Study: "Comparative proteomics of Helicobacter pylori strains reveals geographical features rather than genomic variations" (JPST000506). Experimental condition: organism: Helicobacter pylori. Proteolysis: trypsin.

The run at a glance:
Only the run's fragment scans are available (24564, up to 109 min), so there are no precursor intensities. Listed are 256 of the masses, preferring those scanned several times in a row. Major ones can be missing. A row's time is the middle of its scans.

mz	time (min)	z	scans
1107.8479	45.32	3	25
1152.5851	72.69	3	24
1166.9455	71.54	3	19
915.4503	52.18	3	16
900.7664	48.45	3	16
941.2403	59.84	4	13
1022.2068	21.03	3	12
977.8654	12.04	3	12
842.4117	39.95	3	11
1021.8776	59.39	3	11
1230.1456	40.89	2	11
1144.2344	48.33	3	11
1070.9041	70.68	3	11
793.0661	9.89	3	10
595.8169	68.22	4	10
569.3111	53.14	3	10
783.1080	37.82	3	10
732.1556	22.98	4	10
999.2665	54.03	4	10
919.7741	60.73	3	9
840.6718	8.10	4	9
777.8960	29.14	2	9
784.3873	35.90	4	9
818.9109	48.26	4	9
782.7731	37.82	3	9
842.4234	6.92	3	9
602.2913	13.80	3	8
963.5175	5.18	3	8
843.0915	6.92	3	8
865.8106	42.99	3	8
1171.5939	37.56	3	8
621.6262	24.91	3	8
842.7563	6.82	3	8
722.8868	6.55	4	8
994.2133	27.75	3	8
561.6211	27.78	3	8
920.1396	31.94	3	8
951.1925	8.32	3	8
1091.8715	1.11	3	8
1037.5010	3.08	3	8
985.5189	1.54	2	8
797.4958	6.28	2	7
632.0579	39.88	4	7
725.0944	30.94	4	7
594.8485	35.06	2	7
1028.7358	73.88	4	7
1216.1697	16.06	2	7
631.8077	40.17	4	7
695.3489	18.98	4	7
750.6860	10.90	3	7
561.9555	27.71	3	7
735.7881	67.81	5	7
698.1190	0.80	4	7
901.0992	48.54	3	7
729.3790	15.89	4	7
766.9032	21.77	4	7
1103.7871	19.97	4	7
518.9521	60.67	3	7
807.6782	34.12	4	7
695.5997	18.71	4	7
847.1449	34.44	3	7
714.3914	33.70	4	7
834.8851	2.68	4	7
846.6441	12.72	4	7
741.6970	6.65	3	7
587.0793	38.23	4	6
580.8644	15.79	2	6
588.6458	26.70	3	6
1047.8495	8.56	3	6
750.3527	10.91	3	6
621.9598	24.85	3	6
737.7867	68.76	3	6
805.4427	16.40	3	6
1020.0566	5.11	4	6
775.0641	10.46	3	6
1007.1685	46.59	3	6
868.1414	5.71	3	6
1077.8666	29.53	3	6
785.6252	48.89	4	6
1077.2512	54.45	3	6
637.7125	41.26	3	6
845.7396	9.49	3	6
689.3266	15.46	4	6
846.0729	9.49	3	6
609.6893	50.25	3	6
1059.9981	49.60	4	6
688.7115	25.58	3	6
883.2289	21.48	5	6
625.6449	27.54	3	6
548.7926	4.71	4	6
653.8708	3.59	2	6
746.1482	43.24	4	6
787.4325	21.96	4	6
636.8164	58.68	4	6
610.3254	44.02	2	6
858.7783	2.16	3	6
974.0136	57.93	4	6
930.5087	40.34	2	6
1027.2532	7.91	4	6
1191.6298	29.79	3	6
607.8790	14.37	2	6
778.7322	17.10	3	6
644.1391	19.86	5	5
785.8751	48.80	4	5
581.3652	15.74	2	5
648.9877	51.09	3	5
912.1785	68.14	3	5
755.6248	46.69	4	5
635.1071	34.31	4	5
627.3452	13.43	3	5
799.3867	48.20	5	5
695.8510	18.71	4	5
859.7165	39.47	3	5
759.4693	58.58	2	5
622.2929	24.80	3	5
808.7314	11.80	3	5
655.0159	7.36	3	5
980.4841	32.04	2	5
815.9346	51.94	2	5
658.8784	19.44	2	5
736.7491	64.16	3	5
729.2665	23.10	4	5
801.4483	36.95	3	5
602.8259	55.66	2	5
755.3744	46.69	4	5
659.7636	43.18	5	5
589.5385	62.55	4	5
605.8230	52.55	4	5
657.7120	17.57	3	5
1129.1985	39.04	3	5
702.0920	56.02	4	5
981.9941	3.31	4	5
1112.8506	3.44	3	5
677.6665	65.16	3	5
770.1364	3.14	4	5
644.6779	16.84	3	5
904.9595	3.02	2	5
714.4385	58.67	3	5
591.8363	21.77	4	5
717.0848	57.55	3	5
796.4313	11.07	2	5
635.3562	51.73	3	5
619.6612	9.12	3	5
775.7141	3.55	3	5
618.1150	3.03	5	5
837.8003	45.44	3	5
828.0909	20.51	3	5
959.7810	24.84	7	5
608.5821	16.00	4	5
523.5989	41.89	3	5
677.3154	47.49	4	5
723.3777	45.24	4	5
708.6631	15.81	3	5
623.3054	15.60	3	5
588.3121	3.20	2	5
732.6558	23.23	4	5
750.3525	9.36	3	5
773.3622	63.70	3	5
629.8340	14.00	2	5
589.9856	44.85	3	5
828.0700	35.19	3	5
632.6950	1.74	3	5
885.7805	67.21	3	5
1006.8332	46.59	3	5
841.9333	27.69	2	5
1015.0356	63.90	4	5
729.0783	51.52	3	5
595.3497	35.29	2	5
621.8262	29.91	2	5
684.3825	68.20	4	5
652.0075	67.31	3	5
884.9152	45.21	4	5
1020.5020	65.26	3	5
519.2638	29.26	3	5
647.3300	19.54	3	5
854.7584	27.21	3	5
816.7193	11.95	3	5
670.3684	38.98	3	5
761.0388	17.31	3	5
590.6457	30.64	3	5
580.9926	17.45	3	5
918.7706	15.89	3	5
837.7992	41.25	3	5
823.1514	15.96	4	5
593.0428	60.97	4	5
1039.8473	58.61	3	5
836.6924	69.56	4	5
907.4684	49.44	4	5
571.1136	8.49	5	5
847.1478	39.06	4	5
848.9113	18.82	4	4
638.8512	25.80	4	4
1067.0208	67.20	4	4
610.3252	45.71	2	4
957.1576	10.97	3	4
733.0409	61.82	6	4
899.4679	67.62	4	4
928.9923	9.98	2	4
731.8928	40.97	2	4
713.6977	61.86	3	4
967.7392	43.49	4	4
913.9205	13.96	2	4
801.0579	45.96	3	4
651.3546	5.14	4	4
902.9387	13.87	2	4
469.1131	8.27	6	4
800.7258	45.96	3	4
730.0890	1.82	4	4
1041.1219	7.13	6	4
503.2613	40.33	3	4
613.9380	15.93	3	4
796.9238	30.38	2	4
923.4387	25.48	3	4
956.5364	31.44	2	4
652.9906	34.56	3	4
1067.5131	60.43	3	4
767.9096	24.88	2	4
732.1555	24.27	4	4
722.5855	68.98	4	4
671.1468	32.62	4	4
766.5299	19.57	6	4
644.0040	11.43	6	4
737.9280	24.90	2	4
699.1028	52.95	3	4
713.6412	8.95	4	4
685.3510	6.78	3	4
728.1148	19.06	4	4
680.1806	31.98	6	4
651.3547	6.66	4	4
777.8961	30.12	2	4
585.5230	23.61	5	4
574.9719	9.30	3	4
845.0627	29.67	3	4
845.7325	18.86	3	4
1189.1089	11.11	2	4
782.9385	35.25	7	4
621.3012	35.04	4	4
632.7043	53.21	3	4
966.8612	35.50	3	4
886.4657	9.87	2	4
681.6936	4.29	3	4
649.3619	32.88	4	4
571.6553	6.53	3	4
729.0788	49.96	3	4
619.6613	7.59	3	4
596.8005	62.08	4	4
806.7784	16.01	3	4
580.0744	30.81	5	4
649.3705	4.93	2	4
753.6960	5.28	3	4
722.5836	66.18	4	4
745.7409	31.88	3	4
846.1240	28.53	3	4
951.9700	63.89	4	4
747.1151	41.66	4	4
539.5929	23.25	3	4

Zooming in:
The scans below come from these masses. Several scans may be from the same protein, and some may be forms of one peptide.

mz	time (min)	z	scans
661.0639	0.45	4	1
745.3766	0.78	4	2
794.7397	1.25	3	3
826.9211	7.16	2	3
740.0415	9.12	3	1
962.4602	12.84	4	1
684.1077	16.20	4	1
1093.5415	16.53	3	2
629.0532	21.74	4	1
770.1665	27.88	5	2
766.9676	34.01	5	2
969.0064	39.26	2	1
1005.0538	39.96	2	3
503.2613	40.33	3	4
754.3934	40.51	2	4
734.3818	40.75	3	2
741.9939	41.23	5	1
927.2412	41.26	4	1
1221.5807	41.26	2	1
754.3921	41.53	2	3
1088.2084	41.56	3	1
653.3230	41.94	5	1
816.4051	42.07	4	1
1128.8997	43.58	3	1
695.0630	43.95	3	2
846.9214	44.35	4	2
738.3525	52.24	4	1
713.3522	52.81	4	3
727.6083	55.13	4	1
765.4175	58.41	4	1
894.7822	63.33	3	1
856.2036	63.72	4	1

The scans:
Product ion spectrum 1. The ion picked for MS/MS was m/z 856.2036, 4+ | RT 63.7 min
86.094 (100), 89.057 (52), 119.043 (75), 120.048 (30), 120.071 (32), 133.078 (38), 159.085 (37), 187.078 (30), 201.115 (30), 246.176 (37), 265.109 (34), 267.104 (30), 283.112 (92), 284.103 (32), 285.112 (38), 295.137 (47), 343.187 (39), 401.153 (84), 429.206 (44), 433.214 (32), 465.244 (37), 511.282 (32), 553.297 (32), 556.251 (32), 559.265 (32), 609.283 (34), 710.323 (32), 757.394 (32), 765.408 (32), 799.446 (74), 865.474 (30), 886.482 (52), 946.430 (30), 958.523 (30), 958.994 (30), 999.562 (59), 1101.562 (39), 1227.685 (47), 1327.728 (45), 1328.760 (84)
Putative peptide: TTIGLFFGAQIAGQTWSTNVTDLLSGQRPDVK
Reliability: 0.60
Protein: a variant or close relative of Hop family outer membrane protein HopF (hopF, A0A7K1NYD2), if the peptide is right
Fragment ions:
ion	m/z
y7	799.446
y8	886.482
y9	999.562
y11	1227.685
y16++	865.474
y20++	1101.562
immonium L/I	86.094

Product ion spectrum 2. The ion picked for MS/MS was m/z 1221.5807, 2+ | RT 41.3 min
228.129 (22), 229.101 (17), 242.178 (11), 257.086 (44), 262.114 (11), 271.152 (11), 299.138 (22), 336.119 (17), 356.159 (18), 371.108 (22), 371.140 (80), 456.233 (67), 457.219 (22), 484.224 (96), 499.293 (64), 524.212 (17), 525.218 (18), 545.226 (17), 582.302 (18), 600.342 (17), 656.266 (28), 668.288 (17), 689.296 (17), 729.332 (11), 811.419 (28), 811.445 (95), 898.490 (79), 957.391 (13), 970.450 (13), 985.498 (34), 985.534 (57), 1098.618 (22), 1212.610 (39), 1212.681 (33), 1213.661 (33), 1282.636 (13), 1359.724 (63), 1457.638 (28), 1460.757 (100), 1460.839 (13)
Putative peptide: C(cam)LN(-nh3)IGDYYTFNLSSPNTPNLR
Reliability: 0.75
Protein: Dihydroorotate dehydrogenase (quinone) (pyrD, O25655), if the peptide is right
Fragment ions:
ion	m/z
y4	499.293
y5	600.342
y7	811.445
y8	898.490
y9	985.498
y11	1212.610
y12	1359.724
y13	1460.757
b3	371.140
b4	484.224
b6	656.266
b12	1457.638
b5-NH3	524.212
internal GDY	336.119

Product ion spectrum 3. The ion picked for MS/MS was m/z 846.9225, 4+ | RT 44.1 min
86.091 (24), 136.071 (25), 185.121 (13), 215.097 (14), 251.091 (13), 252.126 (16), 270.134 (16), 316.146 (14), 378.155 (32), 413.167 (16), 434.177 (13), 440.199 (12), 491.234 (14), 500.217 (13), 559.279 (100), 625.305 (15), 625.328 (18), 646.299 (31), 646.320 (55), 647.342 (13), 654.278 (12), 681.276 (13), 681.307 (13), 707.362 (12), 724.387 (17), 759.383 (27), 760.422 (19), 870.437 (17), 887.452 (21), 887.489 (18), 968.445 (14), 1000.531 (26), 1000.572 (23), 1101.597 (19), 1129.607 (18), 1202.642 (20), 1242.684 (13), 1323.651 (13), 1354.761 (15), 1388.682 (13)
Putative peptide: VDYYGTPTALNQVGSVMSLDATTLQISPWEK
Reliability: 0.45
Alternatives: VDYYGTPTALNQVGSVMSLDATTIQISPWEK, probability 0.45
The sequence fits with Ile and with Leu.
Protein: Ribosome-recycling factor (frr, P56398)
Fragment ions, assuming the first:
ion	m/z
y4	559.279
y5	646.320
y7	887.452
y8	1000.531
y9	1101.597
y10	1202.642
y12	1388.682
b9	968.445
y7-NH3	870.437
b6-H2O	681.276
internal PTALNQ	625.328

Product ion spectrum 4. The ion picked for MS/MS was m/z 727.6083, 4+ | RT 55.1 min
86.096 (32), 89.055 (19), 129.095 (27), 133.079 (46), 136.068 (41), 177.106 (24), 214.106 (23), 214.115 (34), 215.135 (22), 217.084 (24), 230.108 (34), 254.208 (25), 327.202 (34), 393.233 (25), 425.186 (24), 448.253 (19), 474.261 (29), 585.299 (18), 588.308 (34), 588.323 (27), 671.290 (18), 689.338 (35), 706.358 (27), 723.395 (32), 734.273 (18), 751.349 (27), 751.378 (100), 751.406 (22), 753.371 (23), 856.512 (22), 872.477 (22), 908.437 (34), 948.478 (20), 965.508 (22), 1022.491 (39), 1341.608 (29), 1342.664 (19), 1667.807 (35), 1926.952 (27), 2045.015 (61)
Putative peptide: (cam)-VGIFNYITQFVNIHQEEEDENALK
Reliability: 0.40
Protein: L-glutamate gamma-semialdehyde dehydrogenase (A0A6F8ESG6), if the peptide is right
Fragment ions:
ion	m/z
y6	689.338
y11	1341.608
y11++	671.290
y14	1667.807
y17++	1022.491
b2	214.115
b3	327.202
b5	588.308
b6	751.378
b8	965.508
b8-NH3	948.478
immonium L/I	86.096

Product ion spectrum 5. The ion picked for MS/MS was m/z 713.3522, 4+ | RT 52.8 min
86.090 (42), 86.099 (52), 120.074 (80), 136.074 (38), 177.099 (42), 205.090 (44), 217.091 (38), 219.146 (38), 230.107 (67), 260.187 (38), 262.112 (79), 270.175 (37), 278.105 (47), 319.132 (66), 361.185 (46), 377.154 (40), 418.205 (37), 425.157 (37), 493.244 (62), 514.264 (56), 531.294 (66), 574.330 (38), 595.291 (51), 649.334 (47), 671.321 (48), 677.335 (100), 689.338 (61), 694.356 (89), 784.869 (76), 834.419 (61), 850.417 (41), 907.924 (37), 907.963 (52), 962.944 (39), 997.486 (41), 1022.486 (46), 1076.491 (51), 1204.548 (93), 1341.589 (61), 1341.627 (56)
Putative peptide: VGIFNYITQFVNIHQEEEDENALK
Reliability: 0.90
Protein: L-glutamate gamma-semialdehyde dehydrogenase (A0A6F8ESG6)
Fragment ions:
ion	m/z
y5	574.330
y6	689.338
y9	1076.491
y10	1204.548
y11	1341.589
y13++	784.869
y15++	907.924
y17++	1022.486
b5	531.294
b6	694.356
y16-H2O++	962.944
b5-NH3	514.264
b6-NH3	677.335
internal FVN	361.185
immonium L/I	86.099
immonium Y	136.074

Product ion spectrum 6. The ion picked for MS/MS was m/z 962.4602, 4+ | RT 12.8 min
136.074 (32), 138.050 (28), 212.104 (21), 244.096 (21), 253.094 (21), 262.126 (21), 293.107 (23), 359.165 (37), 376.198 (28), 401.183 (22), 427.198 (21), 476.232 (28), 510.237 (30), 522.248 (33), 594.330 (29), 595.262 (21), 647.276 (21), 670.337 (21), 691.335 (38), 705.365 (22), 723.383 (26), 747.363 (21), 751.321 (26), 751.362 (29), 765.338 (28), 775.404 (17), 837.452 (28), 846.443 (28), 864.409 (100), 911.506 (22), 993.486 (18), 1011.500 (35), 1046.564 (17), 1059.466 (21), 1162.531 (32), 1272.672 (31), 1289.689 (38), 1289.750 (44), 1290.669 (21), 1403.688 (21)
Putative peptide: IGVHDNEVFQTLYYEAMM(ox)TGQNPENLIEQYRK
Reliability: 0.30
Alternatives: IGVHDNEVFQTLYYEAM(ox)MTGQNPENLIEQYRK, probability 0.25
Same sequence; the site is what is uncertain.
Protein: Trigger factor (tig, P56420), if the peptide is right
Fragment ions, assuming the first:
ion	m/z
y4	594.330
y5	723.383
y10	1289.689
b7	765.338
b8	864.409
b9	1011.500
y5-H2O	705.365
y8-NH3	1046.564
y10-NH3	1272.672
b9-H2O	993.486
immonium Y	136.074

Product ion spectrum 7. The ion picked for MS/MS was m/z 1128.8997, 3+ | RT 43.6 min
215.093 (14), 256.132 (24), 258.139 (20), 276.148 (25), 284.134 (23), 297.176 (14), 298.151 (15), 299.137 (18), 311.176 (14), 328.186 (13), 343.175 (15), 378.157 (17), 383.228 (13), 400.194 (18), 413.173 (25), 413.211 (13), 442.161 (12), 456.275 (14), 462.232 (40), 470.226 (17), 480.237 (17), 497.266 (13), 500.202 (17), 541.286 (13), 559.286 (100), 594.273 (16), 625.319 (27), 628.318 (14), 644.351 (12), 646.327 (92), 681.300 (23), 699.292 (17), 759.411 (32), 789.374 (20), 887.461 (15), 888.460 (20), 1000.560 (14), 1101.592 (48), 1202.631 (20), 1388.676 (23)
Putative peptide: VDYYGTPTALNQVGSVMSLDATTLQISPWEK
Reliability: 0.45
Alternatives: VDYYGTPTALNQVGSVMSLDATTIQISPWEK, probability 0.45
The sequence fits with Ile and with Leu.
Protein: Ribosome-recycling factor (frr, P56398)
Fragment ions, assuming the first:
ion	m/z
y3	462.232
y4	559.286
y5	646.327
y6	759.411
y7	887.461
y8	1000.560
y9	1101.592
y10	1202.631
b6	699.292
y4-H2O	541.286
y5-H2O	628.318
b6-H2O	681.300
internal PTAL	383.228
internal DYY	442.161

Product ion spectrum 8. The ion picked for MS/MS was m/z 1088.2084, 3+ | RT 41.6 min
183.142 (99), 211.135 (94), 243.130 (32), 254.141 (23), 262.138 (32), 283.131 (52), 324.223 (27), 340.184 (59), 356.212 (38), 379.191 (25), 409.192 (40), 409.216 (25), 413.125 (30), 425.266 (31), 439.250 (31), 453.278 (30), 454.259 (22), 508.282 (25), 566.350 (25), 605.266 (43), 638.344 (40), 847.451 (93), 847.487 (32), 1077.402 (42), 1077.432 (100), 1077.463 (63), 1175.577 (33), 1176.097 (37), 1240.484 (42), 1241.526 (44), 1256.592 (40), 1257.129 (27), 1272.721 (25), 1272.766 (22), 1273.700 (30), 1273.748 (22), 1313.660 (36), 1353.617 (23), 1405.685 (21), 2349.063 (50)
Putative peptide: NAPILELYPEMDGRFEDPNLTPLEVFDK
Reliability: 0.90
Protein: L-glutamate gamma-semialdehyde dehydrogenase (A0A6F8ESG6)
Fragment ions:
ion	m/z
y2	262.138
y3	409.216
y4	508.282
y7	847.451
y20	2349.063
y21++	1256.592
b6	638.344
b22++	1257.129
b23++	1313.660
b4-NH3	379.191

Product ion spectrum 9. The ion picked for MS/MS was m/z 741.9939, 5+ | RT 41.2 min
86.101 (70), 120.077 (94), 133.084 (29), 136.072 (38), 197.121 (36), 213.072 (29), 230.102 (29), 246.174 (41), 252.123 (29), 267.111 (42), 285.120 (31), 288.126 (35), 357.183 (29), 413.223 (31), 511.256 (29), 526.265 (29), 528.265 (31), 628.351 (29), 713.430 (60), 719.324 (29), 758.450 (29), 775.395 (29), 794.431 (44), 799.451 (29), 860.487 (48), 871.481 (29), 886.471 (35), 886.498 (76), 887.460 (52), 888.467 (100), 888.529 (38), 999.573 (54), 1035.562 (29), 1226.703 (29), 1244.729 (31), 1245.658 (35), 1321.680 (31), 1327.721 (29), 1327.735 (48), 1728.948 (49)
Putative peptide: ERTTIGLFFGAQIAGQTWSTNVTNLLSGQRPDVK
Reliability: 0.60
Protein: a variant or close relative of Hop family outer membrane protein HopF (hopF, A0A7K1NYD2), if the peptide is right
Fragment ions:
ion	m/z
y7	799.451
y8	886.471
y9	999.573
y11	1226.703
y12	1327.735
y16	1728.948
b12	1321.680
b17-H2O++	887.460

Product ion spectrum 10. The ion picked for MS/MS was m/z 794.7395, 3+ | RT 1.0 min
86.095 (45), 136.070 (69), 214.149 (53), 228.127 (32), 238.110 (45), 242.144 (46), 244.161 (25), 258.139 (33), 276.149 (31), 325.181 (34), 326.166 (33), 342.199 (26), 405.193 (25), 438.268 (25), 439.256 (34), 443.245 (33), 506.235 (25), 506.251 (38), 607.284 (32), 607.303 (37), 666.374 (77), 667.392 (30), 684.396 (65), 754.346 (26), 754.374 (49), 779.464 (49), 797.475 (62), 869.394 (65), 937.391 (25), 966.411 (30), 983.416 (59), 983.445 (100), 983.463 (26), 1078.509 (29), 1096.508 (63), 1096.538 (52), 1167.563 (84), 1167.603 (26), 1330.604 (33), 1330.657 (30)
Putative peptide: QITIIDLPGTYALNDFTTEEK
Reliability: 0.99
Protein: Fe(2+) transporter FeoB (feoB, Q9ZLF3)
Fragment ions:
ion	m/z
y3	405.193
y4	506.251
y5	607.284
y6	754.374
y7	869.394
y8	983.445
y9	1096.508
y10	1167.563
y11	1330.604
b6	684.396
b7	797.475
y8-NH3	966.411
y9-H2O	1078.509
b3-H2O	325.181
b3-NH3	326.166
b4-H2O	438.268
b4-NH3	439.256
b6-H2O	666.374
b7-H2O	779.464
immonium L/I	86.095

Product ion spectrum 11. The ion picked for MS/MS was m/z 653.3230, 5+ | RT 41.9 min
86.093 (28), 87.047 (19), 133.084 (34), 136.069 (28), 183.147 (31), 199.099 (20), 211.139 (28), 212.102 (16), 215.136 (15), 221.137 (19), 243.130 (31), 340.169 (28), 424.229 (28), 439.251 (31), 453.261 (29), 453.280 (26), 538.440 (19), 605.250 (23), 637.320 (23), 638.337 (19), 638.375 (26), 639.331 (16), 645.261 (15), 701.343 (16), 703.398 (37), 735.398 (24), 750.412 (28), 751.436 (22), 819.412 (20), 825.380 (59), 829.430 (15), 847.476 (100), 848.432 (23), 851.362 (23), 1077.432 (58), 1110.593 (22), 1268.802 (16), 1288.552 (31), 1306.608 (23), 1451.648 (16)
Putative peptide: NAPILELYPEMDGRFEDPNLTPLEVFDK
Reliability: 0.60
Protein: L-glutamate gamma-semialdehyde dehydrogenase (A0A6F8ESG6), if the peptide is right
Fragment ions:
ion	m/z
y5	637.320
y6	750.412
y7++	424.229
b7	751.436
y7-H2O	829.430

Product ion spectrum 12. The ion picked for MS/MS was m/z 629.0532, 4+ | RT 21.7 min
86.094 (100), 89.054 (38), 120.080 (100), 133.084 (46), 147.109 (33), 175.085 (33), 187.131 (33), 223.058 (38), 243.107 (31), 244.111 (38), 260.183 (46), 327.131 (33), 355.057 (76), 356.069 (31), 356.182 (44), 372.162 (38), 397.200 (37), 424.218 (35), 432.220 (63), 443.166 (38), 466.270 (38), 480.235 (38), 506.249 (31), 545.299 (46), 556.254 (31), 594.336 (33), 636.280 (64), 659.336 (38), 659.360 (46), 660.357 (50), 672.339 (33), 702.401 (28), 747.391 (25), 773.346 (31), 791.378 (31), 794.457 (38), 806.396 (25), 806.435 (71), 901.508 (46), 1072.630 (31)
Putative peptide: no reliable match

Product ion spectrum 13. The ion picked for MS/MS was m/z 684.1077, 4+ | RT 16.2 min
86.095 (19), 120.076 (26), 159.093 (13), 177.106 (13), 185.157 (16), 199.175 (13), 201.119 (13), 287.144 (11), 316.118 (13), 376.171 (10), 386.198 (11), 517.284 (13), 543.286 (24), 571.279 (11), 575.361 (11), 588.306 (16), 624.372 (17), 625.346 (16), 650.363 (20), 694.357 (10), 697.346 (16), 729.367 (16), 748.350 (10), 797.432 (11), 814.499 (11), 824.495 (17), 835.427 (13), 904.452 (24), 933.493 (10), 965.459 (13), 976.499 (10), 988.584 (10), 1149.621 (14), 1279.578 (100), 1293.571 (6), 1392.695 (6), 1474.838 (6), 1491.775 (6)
Putative peptide: IILNVNFIGEEVLGEEEANARFEK
Reliability: 0.60
Protein: L-glutamate gamma-semialdehyde dehydrogenase (A0A6F8ESG6), if the peptide is right
Fragment ions:
ion	m/z
y5	650.363
y7	835.427
y11	1279.578
y12	1392.695
immonium L/I	86.095

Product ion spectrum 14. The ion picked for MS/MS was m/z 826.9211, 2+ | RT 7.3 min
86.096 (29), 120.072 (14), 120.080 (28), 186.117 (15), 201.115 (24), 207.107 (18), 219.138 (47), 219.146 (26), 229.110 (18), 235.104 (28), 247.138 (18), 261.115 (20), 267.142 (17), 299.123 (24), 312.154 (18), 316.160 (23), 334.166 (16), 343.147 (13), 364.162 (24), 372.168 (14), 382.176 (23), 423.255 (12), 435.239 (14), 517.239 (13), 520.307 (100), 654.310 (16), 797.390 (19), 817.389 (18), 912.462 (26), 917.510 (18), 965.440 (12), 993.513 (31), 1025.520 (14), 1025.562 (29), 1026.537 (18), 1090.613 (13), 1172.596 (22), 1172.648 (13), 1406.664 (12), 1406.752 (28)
Putative peptide: VFSFFIDNYPYLK
Reliability: 0.90
Protein: DUF2393 domain-containing protein (AA973_01230, A0A1A9H746)
Fragment ions:
ion	m/z
y3	423.255
y4	520.307
y8	1025.520
y9	1172.596
y11	1406.664
b2	247.138
b3-H2O	316.160
a2	219.146
immonium L/I	86.096
immonium F	120.080

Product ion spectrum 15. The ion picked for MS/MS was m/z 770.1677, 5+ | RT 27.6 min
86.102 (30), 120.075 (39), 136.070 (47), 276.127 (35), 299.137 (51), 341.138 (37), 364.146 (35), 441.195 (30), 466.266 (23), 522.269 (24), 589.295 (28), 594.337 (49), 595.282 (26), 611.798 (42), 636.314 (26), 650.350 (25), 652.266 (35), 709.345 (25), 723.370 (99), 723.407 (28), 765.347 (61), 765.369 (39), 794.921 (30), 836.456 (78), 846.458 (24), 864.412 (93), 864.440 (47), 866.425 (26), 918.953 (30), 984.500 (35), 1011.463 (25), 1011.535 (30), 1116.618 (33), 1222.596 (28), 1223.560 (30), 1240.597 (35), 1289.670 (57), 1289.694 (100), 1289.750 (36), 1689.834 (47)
Putative peptide: IGVHDNEVFQTLYYEAMM(ox)TGQNPENLIEQYRK
Reliability: 0.80
Alternatives: IGVHDNEVFQTLYYEAM(ox)MTGQNPENLIEQYRK, probability 0.05
Same sequence; the site is what is uncertain.
Protein: Trigger factor (tig, P56420)
Fragment ions, assuming the first:
ion	m/z
y4	594.337
y5	723.370
y6	836.456
y10	1289.694
y13++	794.921
y14	1689.834
y15++	918.953
b5	522.269
b6	636.314
b7	765.347
b8	864.412
b11	1240.597
y7-H2O++	466.266
y17-NH3++	1011.463
b11-H2O	1222.596
b11-NH3	1223.560
b11-H2O++	611.798

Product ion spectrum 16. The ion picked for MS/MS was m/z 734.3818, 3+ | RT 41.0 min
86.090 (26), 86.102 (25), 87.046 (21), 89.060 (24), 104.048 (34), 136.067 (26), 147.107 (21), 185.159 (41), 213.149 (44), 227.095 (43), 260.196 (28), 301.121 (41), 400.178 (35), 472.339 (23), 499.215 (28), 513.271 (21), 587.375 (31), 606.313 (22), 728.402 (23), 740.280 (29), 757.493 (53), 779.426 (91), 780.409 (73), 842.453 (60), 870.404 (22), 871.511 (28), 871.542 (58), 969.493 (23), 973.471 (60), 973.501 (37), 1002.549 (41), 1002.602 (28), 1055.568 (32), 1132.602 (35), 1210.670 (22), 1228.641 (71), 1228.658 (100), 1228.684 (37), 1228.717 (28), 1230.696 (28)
Putative peptide: VLITDWNMPEMNGLDLVIK
Reliability: 0.90
Protein: a variant or close relative of Chemotaxis protein CheY1 (cheY1, P71403)
Fragment ions:
ion	m/z
y2	260.196
y5	587.375
y7	757.493
y8	871.511
y9	1002.549
y11	1228.658
b6	728.402
b7	842.453
b8	973.471
y11-H2O	1210.670
y11-NH3++	606.313

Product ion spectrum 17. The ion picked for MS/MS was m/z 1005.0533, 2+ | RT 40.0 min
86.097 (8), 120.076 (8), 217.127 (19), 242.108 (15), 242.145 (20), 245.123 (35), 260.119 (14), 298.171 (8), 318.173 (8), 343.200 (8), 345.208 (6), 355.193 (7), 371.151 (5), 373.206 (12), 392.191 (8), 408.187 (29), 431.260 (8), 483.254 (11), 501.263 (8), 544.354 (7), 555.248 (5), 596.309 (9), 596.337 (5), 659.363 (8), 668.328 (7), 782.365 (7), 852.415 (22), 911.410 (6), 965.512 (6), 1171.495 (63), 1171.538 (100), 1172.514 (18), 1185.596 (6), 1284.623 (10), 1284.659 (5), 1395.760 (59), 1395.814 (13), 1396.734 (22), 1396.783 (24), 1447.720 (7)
Putative peptide: LQTSAIPLSYYLDILGNK
Reliability: 0.90
Protein: Hop family outer membrane protein HopF (hopF, A0A7K1NYD2)
Fragment ions:
ion	m/z
y3	318.173
y4	431.260
y5	544.354
y6	659.363
y10	1185.596
y12	1395.760
b2	242.145
b3	343.200
b5	501.263
b5-H2O	483.254
b6-H2O	596.337
b13-H2O	1447.720
internal TSAI	373.206
immonium L/I	86.097

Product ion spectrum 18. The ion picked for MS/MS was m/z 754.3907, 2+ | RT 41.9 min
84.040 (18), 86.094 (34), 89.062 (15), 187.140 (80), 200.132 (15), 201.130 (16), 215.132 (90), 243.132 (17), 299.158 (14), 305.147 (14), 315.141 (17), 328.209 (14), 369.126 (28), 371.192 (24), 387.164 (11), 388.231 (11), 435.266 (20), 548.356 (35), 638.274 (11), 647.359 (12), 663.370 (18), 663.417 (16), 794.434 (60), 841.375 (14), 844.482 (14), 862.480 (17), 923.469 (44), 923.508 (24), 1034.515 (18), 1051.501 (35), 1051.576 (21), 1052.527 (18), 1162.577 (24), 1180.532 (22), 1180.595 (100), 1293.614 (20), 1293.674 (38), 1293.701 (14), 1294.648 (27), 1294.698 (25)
Putative peptide: TIIEQEMDLLFR
Reliability: 0.99
Protein: Trigger factor (tig, P56420)
Fragment ions:
ion	m/z
y3	435.266
y4	548.356
y5	663.370
y6	794.434
y7	923.469
y10	1293.674
y8-NH3	1034.515
y9-H2O	1162.577
a2	187.140
internal IEQ	371.192
immonium L/I	86.094

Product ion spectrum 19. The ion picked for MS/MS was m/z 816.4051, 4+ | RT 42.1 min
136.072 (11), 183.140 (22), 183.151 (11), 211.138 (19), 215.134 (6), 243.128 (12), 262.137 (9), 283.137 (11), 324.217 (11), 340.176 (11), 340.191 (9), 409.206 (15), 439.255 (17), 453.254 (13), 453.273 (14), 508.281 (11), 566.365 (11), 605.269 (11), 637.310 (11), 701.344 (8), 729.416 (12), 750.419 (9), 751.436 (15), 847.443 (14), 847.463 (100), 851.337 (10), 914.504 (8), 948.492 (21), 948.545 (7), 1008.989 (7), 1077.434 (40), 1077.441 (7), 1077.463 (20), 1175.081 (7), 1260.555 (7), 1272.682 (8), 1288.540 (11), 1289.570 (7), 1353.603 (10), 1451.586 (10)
Same neutral mass as scan 8, in a different charge state. The peaks in common include that scan's y2, y3, y4 and y7.
Putative peptide: NAPILELYPEMDGRFEDPNLTPLEVFDK
Reliability: 0.90
Protein: L-glutamate gamma-semialdehyde dehydrogenase (A0A6F8ESG6)
Fragment ions:
ion	m/z
y2	262.137
y3	409.206
y4	508.281
y5	637.310
y7	847.463
y8	948.492
y11	1272.682
b3	283.137
b7	751.436
b8	914.504
internal PLEV	439.255
internal PLEVFD	701.344
internal PILELY	729.416

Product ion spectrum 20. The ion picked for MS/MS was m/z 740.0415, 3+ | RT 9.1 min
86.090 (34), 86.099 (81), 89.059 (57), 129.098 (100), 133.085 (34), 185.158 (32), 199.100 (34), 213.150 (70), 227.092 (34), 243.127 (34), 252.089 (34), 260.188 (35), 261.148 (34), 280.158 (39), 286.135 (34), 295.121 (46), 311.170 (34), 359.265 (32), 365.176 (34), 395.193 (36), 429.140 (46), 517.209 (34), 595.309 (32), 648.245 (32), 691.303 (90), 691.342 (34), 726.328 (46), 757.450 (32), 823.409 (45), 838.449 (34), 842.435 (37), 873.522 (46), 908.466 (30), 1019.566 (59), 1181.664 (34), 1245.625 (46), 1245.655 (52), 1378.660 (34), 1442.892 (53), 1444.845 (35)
Putative peptide: none found

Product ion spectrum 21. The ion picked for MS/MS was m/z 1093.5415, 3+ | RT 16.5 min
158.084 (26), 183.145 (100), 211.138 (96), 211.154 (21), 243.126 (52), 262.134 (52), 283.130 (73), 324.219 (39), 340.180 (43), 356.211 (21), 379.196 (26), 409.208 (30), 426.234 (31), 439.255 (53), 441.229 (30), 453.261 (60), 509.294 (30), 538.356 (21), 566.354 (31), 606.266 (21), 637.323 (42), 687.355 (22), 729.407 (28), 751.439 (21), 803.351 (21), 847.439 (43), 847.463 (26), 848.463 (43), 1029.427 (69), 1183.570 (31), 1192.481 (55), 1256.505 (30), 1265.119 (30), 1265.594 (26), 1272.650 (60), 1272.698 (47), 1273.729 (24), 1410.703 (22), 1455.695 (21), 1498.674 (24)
Against scan 8, the neutral mass is about 16.00 Da heavier. Recurring here: scan 8's y3 and y7. Moved by the same mass, divided by the ion's charge: that scan's b22++ to 1265.119.
Putative peptide: NAPILELYPEM(ox)DGRFEDPNLTPLEVFDK
Reliability: 0.60
Protein: L-glutamate gamma-semialdehyde dehydrogenase (A0A6F8ESG6), if the peptide is right
Fragment ions:
ion	m/z
y3	409.208
y5	637.323
y7	847.463
y11	1272.698
b7	751.439
b22++	1265.119
b4-NH3	379.196

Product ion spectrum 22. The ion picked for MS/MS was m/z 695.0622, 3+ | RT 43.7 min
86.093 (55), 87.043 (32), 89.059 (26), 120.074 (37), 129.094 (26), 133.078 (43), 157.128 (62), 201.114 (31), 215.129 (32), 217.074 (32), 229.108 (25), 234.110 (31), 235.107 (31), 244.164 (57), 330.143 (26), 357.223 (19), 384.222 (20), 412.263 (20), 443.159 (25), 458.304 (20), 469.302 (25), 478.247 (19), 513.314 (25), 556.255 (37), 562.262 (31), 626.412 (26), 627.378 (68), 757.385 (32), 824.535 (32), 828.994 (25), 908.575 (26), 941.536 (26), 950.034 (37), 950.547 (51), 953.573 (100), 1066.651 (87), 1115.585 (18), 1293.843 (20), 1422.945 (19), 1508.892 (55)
Putative peptide: ALENFSELLIEVVLTHKK
Reliability: 0.90
Protein: Formyltetrahydrofolate deformylase (purU, A0AB36S1E5)
Fragment ions:
ion	m/z
y3	412.263
y4	513.314
y7	824.535
y8	953.573
y9	1066.651
y13	1508.892
y16++	950.034
y16-NH3++	941.536
internal ELLI	469.302

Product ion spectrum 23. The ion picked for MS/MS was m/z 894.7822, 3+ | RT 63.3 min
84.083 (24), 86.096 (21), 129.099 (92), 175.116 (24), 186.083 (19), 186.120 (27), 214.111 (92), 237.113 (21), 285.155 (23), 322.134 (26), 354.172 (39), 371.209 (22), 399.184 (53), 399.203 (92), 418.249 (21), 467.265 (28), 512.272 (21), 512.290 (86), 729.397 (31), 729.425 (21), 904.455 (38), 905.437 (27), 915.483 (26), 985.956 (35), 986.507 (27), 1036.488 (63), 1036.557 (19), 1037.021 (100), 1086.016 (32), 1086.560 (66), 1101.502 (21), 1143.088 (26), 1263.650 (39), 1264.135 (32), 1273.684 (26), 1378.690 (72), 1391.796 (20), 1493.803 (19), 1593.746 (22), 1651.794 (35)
Putative peptide: (cam)-VGANLVTYGVGTDFLYNFFERSR
Reliability: 0.40
Protein: Hop family outer membrane protein HopF (hopF, A0A7K1NYD2), if the peptide is right
Fragment ions:
ion	m/z
y1	175.116
y3	418.249
y10	1378.690
y13	1651.794
y15++	904.455
y16++	985.956
y17++	1036.488
y18++	1086.016
b3	285.155
b4	399.203
b5	512.290
y8-NH3	1101.502
a2	186.120
immonium L/I	86.096

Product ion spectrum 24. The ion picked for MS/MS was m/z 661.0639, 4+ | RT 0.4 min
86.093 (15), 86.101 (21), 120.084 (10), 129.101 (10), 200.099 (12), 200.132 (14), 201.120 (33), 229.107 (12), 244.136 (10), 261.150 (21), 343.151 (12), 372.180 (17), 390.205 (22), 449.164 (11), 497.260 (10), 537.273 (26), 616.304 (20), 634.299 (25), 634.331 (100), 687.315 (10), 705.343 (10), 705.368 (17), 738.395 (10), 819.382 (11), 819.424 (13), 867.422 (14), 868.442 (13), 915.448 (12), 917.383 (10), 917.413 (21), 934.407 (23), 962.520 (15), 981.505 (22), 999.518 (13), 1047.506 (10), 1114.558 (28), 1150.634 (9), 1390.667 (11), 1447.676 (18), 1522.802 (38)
Putative peptide: AQNDDKLTIDFEGFIDNAPFEGGK
Reliability: 0.90
Protein: Trigger factor (tig, P56420)
Fragment ions:
ion	m/z
y4	390.205
y5	537.273
y6	634.331
y7	705.368
y8	819.424
y10	1047.506
b9	999.518
b10	1114.558
b12	1390.667
b13	1447.676
y3-NH3	244.136
y6-H2O	616.304
y9-NH3	917.413
b8-H2O	868.442
b9-H2O	981.505
b12-NH3++	687.315
immonium F	120.084

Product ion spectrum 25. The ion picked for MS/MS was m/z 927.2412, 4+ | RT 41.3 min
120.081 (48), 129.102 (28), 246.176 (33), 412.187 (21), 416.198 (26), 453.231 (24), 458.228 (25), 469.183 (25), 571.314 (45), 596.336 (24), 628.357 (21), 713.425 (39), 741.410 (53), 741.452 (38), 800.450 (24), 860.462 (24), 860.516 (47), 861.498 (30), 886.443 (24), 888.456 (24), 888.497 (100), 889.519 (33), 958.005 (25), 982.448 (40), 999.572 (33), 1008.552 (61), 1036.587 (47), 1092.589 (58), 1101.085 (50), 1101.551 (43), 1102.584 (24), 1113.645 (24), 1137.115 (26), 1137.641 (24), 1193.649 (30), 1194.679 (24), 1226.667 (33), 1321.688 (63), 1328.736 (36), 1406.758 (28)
Putative peptide: ERTTIGLFFGAQIAGQTWSTNVTNLLSGQRPDVK
Reliability: 0.60
Protein: a variant or close relative of Hop family outer membrane protein HopF (hopF, A0A7K1NYD2), if the peptide is right
Fragment ions:
ion	m/z
y9	999.572
y11	1226.667
y17++	958.005
y18++	1008.552
y20++	1101.085
b11	1193.649
b12	1321.688
y1-H2O	129.102
immonium F	120.081

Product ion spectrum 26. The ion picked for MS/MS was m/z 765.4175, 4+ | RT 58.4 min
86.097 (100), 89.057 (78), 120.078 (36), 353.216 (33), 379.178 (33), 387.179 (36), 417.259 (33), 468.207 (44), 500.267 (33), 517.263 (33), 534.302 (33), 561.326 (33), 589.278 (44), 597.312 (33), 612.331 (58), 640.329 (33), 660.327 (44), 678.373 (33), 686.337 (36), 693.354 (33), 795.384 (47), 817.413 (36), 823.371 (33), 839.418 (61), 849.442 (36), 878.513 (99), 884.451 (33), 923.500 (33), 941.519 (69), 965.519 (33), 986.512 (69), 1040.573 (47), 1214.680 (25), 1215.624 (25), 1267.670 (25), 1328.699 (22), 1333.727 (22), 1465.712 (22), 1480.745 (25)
Putative peptide: unidentified

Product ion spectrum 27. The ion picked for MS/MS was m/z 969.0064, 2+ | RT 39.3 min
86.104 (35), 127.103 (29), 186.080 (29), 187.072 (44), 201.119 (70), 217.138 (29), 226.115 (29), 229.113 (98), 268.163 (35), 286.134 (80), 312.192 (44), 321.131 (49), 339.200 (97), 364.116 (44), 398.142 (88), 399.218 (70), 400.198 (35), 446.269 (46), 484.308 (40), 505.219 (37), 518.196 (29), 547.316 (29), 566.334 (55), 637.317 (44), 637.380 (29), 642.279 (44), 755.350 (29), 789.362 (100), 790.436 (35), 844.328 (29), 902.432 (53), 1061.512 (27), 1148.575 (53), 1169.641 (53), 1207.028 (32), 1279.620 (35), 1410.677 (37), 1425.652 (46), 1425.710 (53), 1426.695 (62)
Putative peptide: DLLGIGGYFVLFHNEDK
Reliability: 0.90
Protein: Uncharacterized protein (EC574_04190, A0A438ZJB2)
Fragment ions:
ion	m/z
y4	505.219
y5	642.279
y6	789.362
y7	902.432
y9	1148.575
y12	1425.652
b2	229.113
b4	399.218
a2	201.119

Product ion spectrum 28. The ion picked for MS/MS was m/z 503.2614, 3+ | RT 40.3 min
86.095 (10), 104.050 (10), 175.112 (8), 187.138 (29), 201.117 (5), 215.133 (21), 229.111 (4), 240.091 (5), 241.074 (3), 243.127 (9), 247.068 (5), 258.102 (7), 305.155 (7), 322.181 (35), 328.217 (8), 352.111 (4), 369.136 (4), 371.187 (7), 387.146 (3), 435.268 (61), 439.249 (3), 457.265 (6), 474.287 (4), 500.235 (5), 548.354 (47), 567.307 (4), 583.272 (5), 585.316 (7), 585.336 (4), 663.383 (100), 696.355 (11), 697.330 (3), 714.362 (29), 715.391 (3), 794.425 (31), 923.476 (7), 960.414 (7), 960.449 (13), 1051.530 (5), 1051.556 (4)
Same neutral mass as scan 18, in a different charge state, but 2 min earlier. Recurring here: scan 18's y3, y4, y5, y6 and y7.
Putative peptide: TIIEQEMDLLFR
Reliability: 0.99
Protein: Trigger factor (tig, P56420)
Fragment ions:
ion	m/z
y3	435.268
y4	548.354
y5	663.383
y6	794.425
y7	923.476
y8	1051.530
b3	328.217
b4	457.265
b5	585.316
b6	714.362
b8	960.449
y2-NH3	305.155
b4-H2O	439.249
b5-H2O	567.307
b6-H2O	696.355
b6-NH3	697.330
internal IEQE	500.235
immonium L/I	86.095

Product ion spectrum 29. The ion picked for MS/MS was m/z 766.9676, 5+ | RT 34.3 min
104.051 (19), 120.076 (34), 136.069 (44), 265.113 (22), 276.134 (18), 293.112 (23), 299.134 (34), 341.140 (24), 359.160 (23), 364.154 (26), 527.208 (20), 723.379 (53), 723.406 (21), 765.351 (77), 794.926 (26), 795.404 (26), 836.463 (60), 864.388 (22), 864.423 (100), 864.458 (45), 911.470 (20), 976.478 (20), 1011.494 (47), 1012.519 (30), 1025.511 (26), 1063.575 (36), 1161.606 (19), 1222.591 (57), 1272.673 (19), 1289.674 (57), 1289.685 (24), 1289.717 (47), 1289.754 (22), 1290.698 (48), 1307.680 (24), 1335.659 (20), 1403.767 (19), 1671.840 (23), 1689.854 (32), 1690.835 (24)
Putative peptide: IGVHDNEVFQTLYYEAMMTGQNPENLIEQYRK
Reliability: 0.90
Protein: Trigger factor (tig, P56420)
Fragment ions:
ion	m/z
y5	723.379
y6	836.463
y10	1289.685
y14	1689.854
y16++	976.478
b7	765.351
b8	864.423
b9	1011.494
y10-NH3	1272.673
y14-H2O	1671.840
b11-H2O	1222.591
b12-H2O	1335.659
internal FQ	276.134
internal YE	293.112
internal YEA	364.154
immonium M	104.051

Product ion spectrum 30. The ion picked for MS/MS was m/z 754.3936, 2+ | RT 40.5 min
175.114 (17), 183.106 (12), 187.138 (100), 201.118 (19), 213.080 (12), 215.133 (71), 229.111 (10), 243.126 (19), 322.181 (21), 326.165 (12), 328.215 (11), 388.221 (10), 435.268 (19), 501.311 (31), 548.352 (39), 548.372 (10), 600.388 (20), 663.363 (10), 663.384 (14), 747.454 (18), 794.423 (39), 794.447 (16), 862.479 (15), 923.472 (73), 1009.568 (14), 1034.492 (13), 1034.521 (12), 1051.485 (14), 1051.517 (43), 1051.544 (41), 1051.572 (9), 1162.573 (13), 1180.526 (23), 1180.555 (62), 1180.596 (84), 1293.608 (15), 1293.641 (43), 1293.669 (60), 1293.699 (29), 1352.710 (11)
The same precursor as scan 18. The peaks in common include that scan's y3, y4, y5, y6 and y7.
Putative peptide: TIIEQEMDLLFR
Reliability: 0.99
Protein: Trigger factor (tig, P56420)
Fragment ions:
ion	m/z
y2	322.181
y3	435.268
y4	548.352
y5	663.384
y6	794.423
y7	923.472
y8	1051.517
y9	1180.555
y10	1293.641
b3	328.215
y8-NH3	1034.492

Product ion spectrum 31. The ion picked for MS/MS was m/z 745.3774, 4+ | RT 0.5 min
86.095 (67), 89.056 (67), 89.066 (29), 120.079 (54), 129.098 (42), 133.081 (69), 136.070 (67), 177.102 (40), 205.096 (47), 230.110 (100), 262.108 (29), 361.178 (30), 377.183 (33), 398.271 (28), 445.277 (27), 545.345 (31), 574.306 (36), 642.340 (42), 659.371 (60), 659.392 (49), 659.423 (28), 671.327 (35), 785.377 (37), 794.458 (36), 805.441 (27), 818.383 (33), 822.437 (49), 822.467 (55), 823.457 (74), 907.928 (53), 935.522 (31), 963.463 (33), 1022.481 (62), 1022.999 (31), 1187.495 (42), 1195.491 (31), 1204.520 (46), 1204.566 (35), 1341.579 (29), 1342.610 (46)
Against scan 5, this peptide measures about 128.10 Da heavier. Recurring here: scan 5's y11, y15++ and y17++. Moved by the same mass: that scan's b5 to 659.392 (b6 here).
Putative peptide: KVGIFNYITQFVNIHQEEEDENALK
Reliability: 0.90
Protein: L-glutamate gamma-semialdehyde dehydrogenase (A0A6F8ESG6)
Fragment ions:
ion	m/z
y4	445.277
y7	818.383
y10	1204.520
y11	1341.579
y15++	907.928
y17++	1022.481
b4	398.271
b5	545.345
b6	659.392
b7	822.437
b8	935.522
y6-H2O	671.327
y10-NH3	1187.495
y16-NH3++	963.463
b10-NH3++	574.306
internal TQ	230.110
immonium L/I	86.095
immonium F	120.079

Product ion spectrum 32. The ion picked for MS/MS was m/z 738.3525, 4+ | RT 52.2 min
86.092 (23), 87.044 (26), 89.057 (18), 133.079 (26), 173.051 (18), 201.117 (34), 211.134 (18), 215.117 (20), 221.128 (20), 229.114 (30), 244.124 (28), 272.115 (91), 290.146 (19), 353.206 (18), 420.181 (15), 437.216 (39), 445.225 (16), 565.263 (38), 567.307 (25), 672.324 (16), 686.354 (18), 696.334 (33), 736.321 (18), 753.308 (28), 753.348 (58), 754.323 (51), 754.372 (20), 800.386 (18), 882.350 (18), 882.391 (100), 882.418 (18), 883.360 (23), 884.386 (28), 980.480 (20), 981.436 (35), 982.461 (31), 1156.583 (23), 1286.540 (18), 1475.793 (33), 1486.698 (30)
Putative peptide: no confident match

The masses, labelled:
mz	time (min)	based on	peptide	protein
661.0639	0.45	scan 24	AQNDDKLTIDFEGFIDNAPFEGGK	tig
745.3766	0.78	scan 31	KVGIFNYITQFVNIHQEEEDENALK	L-glutamate gamma-semialdehyde dehydrogenase (A0A6F8ESG6)
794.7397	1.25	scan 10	QITIIDLPGTYALNDFTTEEK	feoB
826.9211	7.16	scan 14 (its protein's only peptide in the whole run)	VFSFFIDNYPYLK	DUF2393 domain-containing protein (A0A1A9H746) (rests on one peptide)
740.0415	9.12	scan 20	not assigned	-
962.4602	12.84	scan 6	IGVHDNEVFQTLYYEAMM(ox)TGQNPENLIEQYRK (only a guess)	tig, if the peptide is right
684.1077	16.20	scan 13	IILNVNFIGEEVLGEEEANARFEK (uncertain)	L-glutamate gamma-semialdehyde dehydrogenase (A0A6F8ESG6), if the peptide is right
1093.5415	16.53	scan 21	NAPILELYPEM(ox)DGRFEDPNLTPLEVFDK (uncertain)	L-glutamate gamma-semialdehyde dehydrogenase (A0A6F8ESG6), if the peptide is right
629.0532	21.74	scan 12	not assigned	-
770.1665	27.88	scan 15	IGVHDNEVFQTLYYEAMM(ox)TGQNPENLIEQYRK (site uncertain)	tig
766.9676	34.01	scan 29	IGVHDNEVFQTLYYEAMMTGQNPENLIEQYRK	tig
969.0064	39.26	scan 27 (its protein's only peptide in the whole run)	DLLGIGGYFVLFHNEDK	Uncharacterized protein (A0A438ZJB2) (rests on one peptide)
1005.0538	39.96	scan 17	LQTSAIPLSYYLDILGNK	hopF
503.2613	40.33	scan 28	TIIEQEMDLLFR	tig
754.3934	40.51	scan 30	TIIEQEMDLLFR	tig
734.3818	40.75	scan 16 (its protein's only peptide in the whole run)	VLITDWNMPEMNGLDLVIK	a variant or close relative of cheY1 (rests on one peptide)
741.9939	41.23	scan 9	ERTTIGLFFGAQIAGQTWSTNVTNLLSGQRPDVK (uncertain)	a variant or close relative of hopF, if the peptide is right
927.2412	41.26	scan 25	ERTTIGLFFGAQIAGQTWSTNVTNLLSGQRPDVK (uncertain)	a variant or close relative of hopF, if the peptide is right
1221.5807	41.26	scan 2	C(cam)LN(-nh3)IGDYYTFNLSSPNTPNLR (uncertain)	pyrD, if the peptide is right
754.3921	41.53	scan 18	TIIEQEMDLLFR	tig
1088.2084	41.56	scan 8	NAPILELYPEMDGRFEDPNLTPLEVFDK	L-glutamate gamma-semialdehyde dehydrogenase (A0A6F8ESG6)
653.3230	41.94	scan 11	NAPILELYPEMDGRFEDPNLTPLEVFDK (uncertain)	L-glutamate gamma-semialdehyde dehydrogenase (A0A6F8ESG6), if the peptide is right
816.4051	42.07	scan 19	NAPILELYPEMDGRFEDPNLTPLEVFDK	L-glutamate gamma-semialdehyde dehydrogenase (A0A6F8ESG6)
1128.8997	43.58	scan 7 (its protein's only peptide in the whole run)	VDYYGTPTALNQVGSVMSLDATTLQISPWEK (I or L uncertain)	frr (rests on one peptide)
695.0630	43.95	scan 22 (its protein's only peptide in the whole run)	ALENFSELLIEVVLTHKK	purU (rests on one peptide)
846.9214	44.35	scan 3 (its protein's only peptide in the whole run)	VDYYGTPTALNQVGSVMSLDATTLQISPWEK (I or L uncertain)	frr (rests on one peptide)
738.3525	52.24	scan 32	not assigned	-
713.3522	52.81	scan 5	VGIFNYITQFVNIHQEEEDENALK	L-glutamate gamma-semialdehyde dehydrogenase (A0A6F8ESG6)
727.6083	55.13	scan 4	(cam)-VGIFNYITQFVNIHQEEEDENALK (only a guess)	L-glutamate gamma-semialdehyde dehydrogenase (A0A6F8ESG6), if the peptide is right
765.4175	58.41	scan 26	not assigned	-
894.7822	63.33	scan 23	(cam)-VGANLVTYGVGTDFLYNFFERSR (only a guess)	hopF, if the peptide is right
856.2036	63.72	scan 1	TTIGLFFGAQIAGQTWSTNVTDLLSGQRPDVK (uncertain)	a variant or close relative of hopF, if the peptide is right

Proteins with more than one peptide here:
- Scans 5, 8, 19 and 31: 3 peptides of L-glutamate gamma-semialdehyde dehydrogenase (A0A6F8ESG6). These scans cover residues 502-529 and 952-976 of its 1185 residues. Scans 4, 11, 13 and 21 may belong here too.
- Scans 15, 18, 24, 28, 29 and 30: 3 peptides of Trigger factor (tig, P56420). These scans cover residues 162-185, 312-323 and 374-405 of its 451 residues. Scan 6 may belong here too.